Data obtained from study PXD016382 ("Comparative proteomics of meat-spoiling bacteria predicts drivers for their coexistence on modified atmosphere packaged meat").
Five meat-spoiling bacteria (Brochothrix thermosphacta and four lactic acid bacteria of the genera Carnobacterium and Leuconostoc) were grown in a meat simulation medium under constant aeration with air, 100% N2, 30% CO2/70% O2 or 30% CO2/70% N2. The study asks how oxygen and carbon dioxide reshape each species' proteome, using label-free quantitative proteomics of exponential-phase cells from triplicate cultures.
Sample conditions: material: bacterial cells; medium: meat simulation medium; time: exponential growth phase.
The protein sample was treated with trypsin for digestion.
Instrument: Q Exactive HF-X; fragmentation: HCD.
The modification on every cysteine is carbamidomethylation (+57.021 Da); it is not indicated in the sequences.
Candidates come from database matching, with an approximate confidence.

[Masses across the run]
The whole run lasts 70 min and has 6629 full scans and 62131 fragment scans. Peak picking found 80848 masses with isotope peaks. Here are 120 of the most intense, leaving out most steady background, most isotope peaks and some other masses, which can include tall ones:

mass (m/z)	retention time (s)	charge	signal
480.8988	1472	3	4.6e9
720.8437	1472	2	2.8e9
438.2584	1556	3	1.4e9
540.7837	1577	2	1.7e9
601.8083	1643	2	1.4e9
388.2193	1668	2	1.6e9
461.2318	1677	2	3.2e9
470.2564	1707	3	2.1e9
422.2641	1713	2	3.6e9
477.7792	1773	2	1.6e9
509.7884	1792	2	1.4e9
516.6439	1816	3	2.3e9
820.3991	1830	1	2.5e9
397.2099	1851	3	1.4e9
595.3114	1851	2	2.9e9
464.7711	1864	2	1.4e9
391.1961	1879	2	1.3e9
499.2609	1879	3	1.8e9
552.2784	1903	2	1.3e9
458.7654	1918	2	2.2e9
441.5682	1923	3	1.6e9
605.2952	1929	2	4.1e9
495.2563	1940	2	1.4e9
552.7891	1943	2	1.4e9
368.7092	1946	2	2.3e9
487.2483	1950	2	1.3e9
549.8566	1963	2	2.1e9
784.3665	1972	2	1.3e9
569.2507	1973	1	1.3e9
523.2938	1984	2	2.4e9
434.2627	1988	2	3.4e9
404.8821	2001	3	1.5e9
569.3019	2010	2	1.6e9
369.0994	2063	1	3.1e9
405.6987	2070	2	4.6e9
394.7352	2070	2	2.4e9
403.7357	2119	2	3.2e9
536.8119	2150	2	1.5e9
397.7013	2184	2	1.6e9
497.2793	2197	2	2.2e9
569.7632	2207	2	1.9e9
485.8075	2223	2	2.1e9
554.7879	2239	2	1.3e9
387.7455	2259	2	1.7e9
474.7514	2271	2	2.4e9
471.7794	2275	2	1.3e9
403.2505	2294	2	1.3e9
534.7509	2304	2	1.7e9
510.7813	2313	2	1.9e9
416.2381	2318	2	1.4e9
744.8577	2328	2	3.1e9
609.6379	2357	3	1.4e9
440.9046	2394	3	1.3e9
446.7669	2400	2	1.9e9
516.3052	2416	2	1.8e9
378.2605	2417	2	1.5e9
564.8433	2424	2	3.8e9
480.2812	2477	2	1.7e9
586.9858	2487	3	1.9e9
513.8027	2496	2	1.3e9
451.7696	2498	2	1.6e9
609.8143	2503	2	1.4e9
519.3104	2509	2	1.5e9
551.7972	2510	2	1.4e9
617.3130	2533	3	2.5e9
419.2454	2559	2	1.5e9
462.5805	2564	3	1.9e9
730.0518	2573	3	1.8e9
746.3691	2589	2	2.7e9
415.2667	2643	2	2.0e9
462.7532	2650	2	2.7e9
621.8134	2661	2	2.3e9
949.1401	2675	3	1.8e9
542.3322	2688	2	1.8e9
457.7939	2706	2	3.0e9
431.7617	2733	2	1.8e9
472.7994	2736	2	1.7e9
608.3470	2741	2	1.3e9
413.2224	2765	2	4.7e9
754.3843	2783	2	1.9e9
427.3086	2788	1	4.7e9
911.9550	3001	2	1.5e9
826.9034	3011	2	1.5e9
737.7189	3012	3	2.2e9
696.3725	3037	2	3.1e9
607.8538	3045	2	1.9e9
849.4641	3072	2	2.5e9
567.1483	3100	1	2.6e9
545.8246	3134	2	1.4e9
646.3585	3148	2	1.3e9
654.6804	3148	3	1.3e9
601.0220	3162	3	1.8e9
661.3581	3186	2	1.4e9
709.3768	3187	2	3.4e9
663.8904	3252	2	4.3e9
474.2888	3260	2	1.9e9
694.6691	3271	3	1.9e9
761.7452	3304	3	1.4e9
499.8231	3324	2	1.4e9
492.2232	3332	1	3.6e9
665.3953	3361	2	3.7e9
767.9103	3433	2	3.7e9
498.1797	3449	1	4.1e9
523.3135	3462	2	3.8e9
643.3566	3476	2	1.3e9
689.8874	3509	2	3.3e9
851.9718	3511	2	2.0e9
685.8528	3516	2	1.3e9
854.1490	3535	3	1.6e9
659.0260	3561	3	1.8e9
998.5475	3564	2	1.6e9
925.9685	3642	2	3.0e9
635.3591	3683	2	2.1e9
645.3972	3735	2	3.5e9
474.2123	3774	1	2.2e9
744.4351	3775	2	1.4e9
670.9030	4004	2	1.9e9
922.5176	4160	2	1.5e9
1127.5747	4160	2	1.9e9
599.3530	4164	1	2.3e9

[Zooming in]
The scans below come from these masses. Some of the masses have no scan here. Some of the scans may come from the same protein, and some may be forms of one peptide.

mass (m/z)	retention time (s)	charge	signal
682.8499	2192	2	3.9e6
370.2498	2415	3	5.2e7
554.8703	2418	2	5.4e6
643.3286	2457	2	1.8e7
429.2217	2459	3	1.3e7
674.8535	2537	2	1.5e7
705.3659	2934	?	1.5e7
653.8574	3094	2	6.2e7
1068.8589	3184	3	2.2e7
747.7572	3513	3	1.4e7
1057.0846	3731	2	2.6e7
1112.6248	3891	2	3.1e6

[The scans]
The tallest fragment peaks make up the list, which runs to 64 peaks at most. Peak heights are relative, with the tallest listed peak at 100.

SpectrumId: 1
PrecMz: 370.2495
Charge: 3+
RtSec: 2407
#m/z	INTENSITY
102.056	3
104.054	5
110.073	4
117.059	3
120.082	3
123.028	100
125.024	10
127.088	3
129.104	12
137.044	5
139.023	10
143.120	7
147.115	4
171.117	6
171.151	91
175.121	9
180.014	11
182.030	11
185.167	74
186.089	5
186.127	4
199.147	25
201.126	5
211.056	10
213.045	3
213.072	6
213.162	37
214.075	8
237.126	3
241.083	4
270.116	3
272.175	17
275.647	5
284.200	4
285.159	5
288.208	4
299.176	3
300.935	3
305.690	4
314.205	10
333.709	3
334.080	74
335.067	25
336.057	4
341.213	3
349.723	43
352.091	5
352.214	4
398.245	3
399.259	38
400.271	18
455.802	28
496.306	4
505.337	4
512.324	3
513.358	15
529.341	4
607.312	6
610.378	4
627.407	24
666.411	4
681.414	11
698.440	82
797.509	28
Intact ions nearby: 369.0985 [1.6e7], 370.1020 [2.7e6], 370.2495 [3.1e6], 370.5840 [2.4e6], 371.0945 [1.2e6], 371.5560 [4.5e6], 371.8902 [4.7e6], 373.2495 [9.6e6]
Ranked matches: {"VVIVANLKPR": "99%"}
Source protein: Methionine--tRNA ligase (metG, A0AAW9JS14)
Explained peaks:
175.12: y(1)
272.18: y(2)
400.27: y(3)
513.36: y(4)
627.41: y(5)
314.21: y(5)^2
698.44: y(6)
349.72: y(6)^2
797.51: y(7)
399.26: y(7)^2
455.80: y(8)^2
505.34: y(9)^2
199.15: b(2)
610.38: y(5)-17
305.69: y(5)-17^2
681.41: y(6)-17
341.21: y(6)-17^2
171.15: a(2)
143.12: int(VA-28)
171.12: int(VA)
185.17: int(VI-28)
186.09: int(AN)
213.16: int(VI)
284.20: int(IVA)
285.16: int(VAN)
299.18: int(ANL)
398.25: int(IVAN)

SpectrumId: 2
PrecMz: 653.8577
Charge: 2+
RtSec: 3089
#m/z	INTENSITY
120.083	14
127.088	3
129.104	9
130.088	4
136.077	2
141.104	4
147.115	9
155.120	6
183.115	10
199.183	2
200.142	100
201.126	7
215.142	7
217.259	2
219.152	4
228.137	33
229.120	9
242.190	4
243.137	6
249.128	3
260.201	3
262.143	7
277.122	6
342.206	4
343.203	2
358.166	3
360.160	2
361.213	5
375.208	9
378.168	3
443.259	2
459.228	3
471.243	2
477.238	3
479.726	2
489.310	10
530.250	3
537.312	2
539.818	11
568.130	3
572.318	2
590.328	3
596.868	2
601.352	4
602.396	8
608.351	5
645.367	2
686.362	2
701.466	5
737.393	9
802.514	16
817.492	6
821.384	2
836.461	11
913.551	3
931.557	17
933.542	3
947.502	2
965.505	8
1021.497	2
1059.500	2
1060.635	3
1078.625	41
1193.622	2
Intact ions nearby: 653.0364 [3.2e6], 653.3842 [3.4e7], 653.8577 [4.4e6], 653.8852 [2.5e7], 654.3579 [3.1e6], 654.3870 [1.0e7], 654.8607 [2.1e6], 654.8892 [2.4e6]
Ranked matches: {"LDLEVEANYIK": "99%"}
Source protein: Methionine--tRNA ligase (metG, A0AAW9JS14)
Explained peaks:
147.12: y(1)
260.20: y(2)
537.31: y(4)
608.35: y(5)
737.39: y(6)
836.46: y(7)
965.51: y(8)
1193.62: y(10)
229.12: b(2)
342.21: b(3)
471.24: b(4)
129.10: y(1)-18
130.09: y(1)-17
242.19: y(2)-18
947.50: y(8)-18
201.13: a(2)
443.26: a(4)
136.08: Imm-Y
Apparently also in the isolation window: NIFETVIKVDK [z=2] - b(2) 228.14, y(2) 262.14, y(3) 361.21, b(3) 375.21, y(4) 489.31, y(5) 602.40, y(6) 701.47, y(7) 802.51, y(8) 931.56, y(9) 1078.63

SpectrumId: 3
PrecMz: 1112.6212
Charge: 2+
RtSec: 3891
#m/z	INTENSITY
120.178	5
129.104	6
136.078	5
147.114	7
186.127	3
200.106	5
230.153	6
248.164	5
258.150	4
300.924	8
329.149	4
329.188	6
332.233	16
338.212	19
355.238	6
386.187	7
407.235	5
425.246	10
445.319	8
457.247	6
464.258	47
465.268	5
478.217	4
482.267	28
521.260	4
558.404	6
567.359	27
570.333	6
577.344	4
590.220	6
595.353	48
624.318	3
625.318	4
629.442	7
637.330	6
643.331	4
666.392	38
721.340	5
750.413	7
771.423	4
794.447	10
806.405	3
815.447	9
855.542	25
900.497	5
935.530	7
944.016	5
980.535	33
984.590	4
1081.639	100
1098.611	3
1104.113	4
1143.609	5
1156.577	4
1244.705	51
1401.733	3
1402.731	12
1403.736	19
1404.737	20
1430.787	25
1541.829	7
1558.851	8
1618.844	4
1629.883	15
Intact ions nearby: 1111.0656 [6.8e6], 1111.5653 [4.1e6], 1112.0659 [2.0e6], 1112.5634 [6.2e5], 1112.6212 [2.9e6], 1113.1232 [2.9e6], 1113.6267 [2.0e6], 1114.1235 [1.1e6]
Ranked matches: {"[-17.0265]-QILSGIAQWYPEPEALIGKK": "99%"}
Source protein: Methionine--tRNA ligase (metG, A0AAW9JS14)
Explained peaks:
147.11: y(1)
332.23: y(3)
445.32: y(4)
558.40: y(5)
629.44: y(6)
855.54: y(8)
984.59: y(9)
1081.64: y(10)
1244.71: y(11)
1430.79: y(12)
1558.85: y(13)
1629.88: y(14)
815.45: y(14)^2
900.50: y(16)^2
944.02: y(17)^2
338.21: b(3)
425.25: b(4)
482.27: b(5)
595.35: b(6)
666.39: b(7)
794.45: b(8)
980.54: b(9)
129.10: y(1)-18
1541.83: y(13)-17
407.24: b(4)-18
464.26: b(5)-18
577.34: b(6)-18
567.36: a(6)
1104.11: p-17^2
186.13: int(GK)
200.11: int(AQ)
258.15: int(LSG)
329.19: int(SGIA)
355.24: int(ALIG)
386.19: int(AQW)
478.22: int(QWY)
637.33: int(PEPEAL)
136.08: Imm-Y

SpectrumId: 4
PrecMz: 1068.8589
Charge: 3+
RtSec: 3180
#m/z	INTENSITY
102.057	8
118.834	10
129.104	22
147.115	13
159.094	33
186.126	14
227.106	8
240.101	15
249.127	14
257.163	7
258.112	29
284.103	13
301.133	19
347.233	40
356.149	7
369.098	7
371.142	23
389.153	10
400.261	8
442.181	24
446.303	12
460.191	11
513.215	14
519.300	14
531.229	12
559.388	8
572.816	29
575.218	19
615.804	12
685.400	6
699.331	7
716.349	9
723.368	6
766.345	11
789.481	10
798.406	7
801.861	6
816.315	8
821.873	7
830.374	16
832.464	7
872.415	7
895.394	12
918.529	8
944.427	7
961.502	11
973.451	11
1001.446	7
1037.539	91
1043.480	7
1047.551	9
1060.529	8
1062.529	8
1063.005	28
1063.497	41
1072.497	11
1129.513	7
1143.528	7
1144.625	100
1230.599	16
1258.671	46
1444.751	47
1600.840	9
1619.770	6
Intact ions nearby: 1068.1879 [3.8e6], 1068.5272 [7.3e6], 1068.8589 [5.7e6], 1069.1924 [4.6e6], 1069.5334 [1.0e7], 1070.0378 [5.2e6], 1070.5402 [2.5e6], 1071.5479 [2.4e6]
Ranked matches: {"EQMAAGKPETTEEEAGVWNPEETELVSLK at M+2": "99%"}
Source protein: Methionine--tRNA ligase (metG, A0AAW9JS14)
Explained peaks:
147.12: y(1)
347.23: y(3)
446.30: y(4)
559.39: y(5)
789.48: y(7)
918.53: y(8)
1144.63: y(10)
572.82: y(10)^2
1258.67: y(11)
1444.75: y(12)
1600.84: y(14)
258.11: b(2)
389.15: b(3)
460.19: b(4)
531.23: b(5)
716.35: b(7)
766.35: b(14)^2
801.86: b(15)^2
830.37: b(16)^2
129.10: y(1)-18
240.10: b(2)-18
371.14: b(3)-18
442.18: b(4)-18
513.22: b(5)-18
102.06: a(1)
186.13: int(GK)
227.11: int(PE)
257.16: int(AGK)
301.13: int(WN)
356.15: int(PEE)
699.33: int(PEETEL)
159.09: Imm-W

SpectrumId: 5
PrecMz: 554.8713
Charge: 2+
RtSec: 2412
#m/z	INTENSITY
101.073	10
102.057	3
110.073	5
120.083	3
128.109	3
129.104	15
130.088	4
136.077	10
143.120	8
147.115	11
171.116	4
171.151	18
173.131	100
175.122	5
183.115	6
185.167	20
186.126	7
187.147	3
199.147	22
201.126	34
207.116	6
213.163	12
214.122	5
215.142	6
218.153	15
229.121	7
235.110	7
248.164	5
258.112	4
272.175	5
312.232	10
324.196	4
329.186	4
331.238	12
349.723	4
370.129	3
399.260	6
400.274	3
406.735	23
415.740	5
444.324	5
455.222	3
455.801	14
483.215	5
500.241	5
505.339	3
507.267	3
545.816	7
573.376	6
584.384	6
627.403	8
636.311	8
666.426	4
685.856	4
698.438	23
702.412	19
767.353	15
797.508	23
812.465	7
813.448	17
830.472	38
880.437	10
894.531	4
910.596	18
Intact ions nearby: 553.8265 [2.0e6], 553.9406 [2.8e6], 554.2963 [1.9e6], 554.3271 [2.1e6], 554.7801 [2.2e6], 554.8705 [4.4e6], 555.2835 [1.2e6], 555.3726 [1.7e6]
Same neutral mass as scan 1, in a different charge state and at about the same time. The peaks in common include scan 1's y(3), y(5), y(6), y(6)^2, y(7), y(7)^2, y(8)^2 and y(9)^2.
Ranked matches: {"VVIVANLKPR": "99%"}
Source protein: Methionine--tRNA ligase (metG, A0AAW9JS14)
Explained peaks:
175.12: y(1)
272.18: y(2)
400.27: y(3)
627.40: y(5)
698.44: y(6)
349.72: y(6)^2
797.51: y(7)
399.26: y(7)^2
910.60: y(8)
455.80: y(8)^2
505.34: y(9)^2
199.15: b(2)
312.23: b(3)
171.15: a(2)

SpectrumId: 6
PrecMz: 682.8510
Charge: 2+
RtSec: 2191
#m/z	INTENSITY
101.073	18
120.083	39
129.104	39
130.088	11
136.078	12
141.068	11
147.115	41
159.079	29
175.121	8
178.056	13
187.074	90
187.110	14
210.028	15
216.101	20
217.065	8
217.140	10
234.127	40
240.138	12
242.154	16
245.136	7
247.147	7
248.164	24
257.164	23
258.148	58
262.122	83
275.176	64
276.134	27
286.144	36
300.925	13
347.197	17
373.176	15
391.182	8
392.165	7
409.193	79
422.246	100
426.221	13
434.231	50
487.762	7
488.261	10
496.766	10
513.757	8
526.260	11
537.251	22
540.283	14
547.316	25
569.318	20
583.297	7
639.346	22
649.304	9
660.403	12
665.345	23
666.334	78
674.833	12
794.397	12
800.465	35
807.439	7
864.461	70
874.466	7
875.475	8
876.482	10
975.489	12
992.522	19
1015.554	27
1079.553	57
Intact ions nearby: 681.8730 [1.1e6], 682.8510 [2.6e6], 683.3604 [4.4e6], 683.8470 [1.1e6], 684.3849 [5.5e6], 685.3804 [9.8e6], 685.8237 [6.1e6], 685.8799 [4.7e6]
Ranked matches: {"GEVSQGM[+15.9949]ILSAEK": "99%"}
Source protein: Methionine--tRNA ligase (metG, A0AAW9JS14)
Explained peaks:
147.12: y(1)
347.20: y(3)
434.23: y(4)
547.32: y(5)
660.40: y(6)
807.44: y(7)
864.46: y(8)
992.52: y(9)
496.77: y(9)^2
1079.55: y(10)
540.28: y(10)^2
187.07: b(2)
286.14: b(3)
373.18: b(4)
129.10: y(1)-18
130.09: y(1)-17
800.47: y(8)-64
975.49: y(9)-17
487.76: y(9)-18^2
1015.55: y(10)-64
159.08: a(2)
258.15: a(3)
101.07: Imm-Q

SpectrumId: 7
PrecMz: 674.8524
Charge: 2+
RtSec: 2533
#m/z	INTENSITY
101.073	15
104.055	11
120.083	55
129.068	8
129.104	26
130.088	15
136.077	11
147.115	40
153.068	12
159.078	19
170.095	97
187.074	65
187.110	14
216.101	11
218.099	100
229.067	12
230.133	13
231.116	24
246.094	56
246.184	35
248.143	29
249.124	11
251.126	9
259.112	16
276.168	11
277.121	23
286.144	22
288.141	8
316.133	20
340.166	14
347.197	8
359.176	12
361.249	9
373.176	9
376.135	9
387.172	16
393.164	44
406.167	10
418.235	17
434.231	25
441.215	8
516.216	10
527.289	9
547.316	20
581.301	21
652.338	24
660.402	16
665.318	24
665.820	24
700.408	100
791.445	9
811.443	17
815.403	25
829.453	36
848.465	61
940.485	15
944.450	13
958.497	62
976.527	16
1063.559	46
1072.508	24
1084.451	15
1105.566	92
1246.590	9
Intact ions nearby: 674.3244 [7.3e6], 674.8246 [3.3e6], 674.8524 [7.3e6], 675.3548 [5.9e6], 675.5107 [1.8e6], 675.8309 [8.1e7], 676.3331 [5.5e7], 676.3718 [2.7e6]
Relative to scan 6, the neutral mass is about 16.00 Da lighter. The peaks in common include that scan's b(2), b(3), b(4), y(1), y(3), y(4), y(5) and y(6). Shifted by that mass: that scan's y(7) to 791.45, y(8) to 848.47, y(9) to 976.53, y(10) to 1063.56.
Ranked matches: {"GEVSQGMILSAEK": "99%"}
Source protein: Methionine--tRNA ligase (metG, A0AAW9JS14)
Explained peaks:
147.12: y(1)
347.20: y(3)
434.23: y(4)
547.32: y(5)
660.40: y(6)
791.45: y(7)
848.47: y(8)
976.53: y(9)
1063.56: y(10)
187.07: b(2)
286.14: b(3)
373.18: b(4)
129.10: y(1)-18
130.09: y(1)-17
159.08: a(2)
101.07: Imm-Q
104.06: Imm-M
Apparently also in the isolation window: QFGAEYAYGDVK [z=2] - y(2) 246.18, y(4) 418.24, y(5) 581.30, y(6) 652.34, y(7) 815.40, y(8) 944.45, y(10) 1072.51

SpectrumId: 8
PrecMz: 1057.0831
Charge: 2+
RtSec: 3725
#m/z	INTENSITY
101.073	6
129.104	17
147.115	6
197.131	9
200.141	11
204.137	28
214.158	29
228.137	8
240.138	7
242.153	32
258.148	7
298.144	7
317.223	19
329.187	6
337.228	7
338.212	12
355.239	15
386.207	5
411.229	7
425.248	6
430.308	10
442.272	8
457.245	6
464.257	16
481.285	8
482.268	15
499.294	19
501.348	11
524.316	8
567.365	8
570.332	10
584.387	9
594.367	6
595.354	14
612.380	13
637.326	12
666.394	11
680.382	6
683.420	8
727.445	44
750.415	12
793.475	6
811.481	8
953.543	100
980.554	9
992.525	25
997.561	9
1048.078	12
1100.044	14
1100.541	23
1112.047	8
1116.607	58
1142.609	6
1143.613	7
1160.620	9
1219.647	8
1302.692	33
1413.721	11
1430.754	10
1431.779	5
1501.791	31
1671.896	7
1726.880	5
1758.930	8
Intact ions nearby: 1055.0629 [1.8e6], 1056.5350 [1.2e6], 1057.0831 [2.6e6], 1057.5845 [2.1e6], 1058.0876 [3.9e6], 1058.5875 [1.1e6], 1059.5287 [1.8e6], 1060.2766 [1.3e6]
Ranked matches: {"QILSGIAQWYPEPEALIGK": "99%"}
Source protein: Methionine--tRNA ligase (metG, A0AAW9JS14)
Explained peaks:
147.12: y(1)
204.14: y(2)
317.22: y(3)
430.31: y(4)
501.35: y(5)
727.45: y(7)
953.54: y(9)
1116.61: y(10)
1302.69: y(11)
1430.75: y(12)
1501.79: y(13)
1671.90: y(15)
1758.93: y(16)
242.15: b(2)
355.24: b(3)
442.27: b(4)
499.29: b(5)
612.38: b(6)
683.42: b(7)
811.48: b(8)
997.56: b(9)
1160.62: b(10)
129.10: y(1)-18
1413.72: y(12)-17
337.23: b(3)-18
338.21: b(3)-17
425.25: b(4)-17
481.29: b(5)-18
482.27: b(5)-17
594.37: b(6)-18
595.35: b(6)-17
666.39: b(7)-17
793.48: b(8)-18
1142.61: b(10)-18
101.07: a(1)
214.16: a(2)
584.39: a(6)
1048.08: p-18^2
240.14: int(LSG-18)
258.15: int(LSG)
298.14: int(PEA)
329.19: int(SGIA)
411.23: int(PEAL)
524.32: int(PEALI)
637.33: int(PEPEAL)
1143.61: b(10)-18 M+1

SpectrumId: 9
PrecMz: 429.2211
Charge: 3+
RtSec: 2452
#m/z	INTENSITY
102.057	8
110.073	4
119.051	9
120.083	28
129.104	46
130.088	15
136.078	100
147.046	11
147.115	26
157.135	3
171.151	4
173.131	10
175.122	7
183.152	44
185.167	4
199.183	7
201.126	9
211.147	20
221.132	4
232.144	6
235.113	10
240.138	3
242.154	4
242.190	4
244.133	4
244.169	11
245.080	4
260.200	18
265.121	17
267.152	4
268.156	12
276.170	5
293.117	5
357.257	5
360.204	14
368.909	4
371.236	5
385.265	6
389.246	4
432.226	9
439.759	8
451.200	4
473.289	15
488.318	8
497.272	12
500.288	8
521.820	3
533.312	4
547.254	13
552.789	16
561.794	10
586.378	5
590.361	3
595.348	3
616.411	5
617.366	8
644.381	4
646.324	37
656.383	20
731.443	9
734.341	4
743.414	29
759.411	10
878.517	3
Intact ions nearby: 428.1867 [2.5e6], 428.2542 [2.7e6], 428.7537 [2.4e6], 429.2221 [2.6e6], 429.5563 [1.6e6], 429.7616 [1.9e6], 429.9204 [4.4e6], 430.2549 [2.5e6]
Ranked matches: {"YEDFDKVELK": "99%"}
Source protein: Methionine--tRNA ligase (metG, A0AAW9JS14)
Explained peaks:
147.12: y(1)
260.20: y(2)
389.25: y(3)
488.32: y(4)
616.41: y(5)
731.44: y(6)
878.52: y(7)
439.76: y(7)^2
497.27: y(8)^2
561.79: y(9)^2
293.12: b(2)
129.10: y(1)-18
130.09: y(1)-17
242.19: y(2)-18
371.24: y(3)-18
552.79: y(9)-18^2
265.12: a(2)
102.06: Imm-E
120.08: Imm-F
136.08: Imm-Y

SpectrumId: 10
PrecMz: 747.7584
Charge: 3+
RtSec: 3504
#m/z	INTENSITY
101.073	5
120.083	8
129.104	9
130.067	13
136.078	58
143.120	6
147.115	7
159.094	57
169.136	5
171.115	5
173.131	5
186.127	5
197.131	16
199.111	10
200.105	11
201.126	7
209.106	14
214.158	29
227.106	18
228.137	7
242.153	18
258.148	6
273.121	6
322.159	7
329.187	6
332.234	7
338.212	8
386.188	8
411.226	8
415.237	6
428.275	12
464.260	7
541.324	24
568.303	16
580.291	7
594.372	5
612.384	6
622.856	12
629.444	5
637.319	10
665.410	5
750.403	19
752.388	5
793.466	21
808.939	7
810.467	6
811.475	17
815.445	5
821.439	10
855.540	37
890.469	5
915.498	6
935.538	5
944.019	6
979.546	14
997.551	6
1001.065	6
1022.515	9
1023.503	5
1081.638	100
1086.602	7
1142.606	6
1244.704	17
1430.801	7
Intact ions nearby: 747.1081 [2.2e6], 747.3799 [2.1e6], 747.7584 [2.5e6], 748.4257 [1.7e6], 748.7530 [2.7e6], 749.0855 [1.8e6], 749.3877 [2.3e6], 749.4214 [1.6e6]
Against scan 3, this peptide measures about 17.03 Da heavier. Recurring here: that scan's y(1), y(3), y(6), y(8), y(10), y(11), y(14)^2 and y(17)^2. Shifted by that mass: scan 3's b(6) to 612.38, b(8) to 811.48, b(9) to 997.55.
Ranked matches: {"QILSGIAQWYPEPEALIGKK": "99%"}
Source protein: Methionine--tRNA ligase (metG, A0AAW9JS14)
Explained peaks:
147.12: y(1)
332.23: y(3)
629.44: y(6)
855.54: y(8)
428.28: y(8)^2
1081.64: y(10)
541.32: y(10)^2
1244.70: y(11)
622.86: y(11)^2
815.45: y(14)^2
944.02: y(17)^2
242.15: b(2)
612.38: b(6)
811.48: b(8)
997.55: b(9)
129.10: y(1)-18
338.21: b(3)-17
594.37: b(6)-18
665.41: b(7)-18
793.47: b(8)-18
979.55: b(9)-18
1142.61: b(10)-18
101.07: a(1)
214.16: a(2)
143.12: int(GI-28)
171.12: int(GI)
173.13: int(LS-28)
186.13: int(GK)
199.11: int(PE-28)
200.11: int(AQ)
201.13: int(LS)
227.11: int(PE)
258.15: int(LSG)
329.19: int(SGIA)
386.19: int(AQW)
411.23: int(PEAL)
136.08: Imm-Y
159.09: Imm-W

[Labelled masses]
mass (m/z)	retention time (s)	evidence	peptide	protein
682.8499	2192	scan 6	GEVSQGM[+15.9949]ILSAEK	metG
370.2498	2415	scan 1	VVIVANLKPR	metG
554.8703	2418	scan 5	VVIVANLKPR	metG
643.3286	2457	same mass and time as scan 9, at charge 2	YEDFDKVELK	metG
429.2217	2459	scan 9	YEDFDKVELK	metG
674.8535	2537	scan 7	GEVSQGMILSAEK	metG
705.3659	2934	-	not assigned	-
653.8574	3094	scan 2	LDLEVEANYIK	metG
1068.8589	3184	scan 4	EQMAAGKPETTEEEAGVWNPEETELVSLK at M+2	metG
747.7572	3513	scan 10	QILSGIAQWYPEPEALIGKK	metG
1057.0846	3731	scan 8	QILSGIAQWYPEPEALIGK	metG
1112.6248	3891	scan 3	[-17.0265]-QILSGIAQWYPEPEALIGKK	metG

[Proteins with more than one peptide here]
- Scans 1, 2, 3, 4, 5, 6, 7, 8, 9 and 10: 7 peptides of Methionine--tRNA ligase (metG, A0AAW9JS14). These scans cover residues 522-561, 567-576, 606-635 and 639-651 of its 671 residues.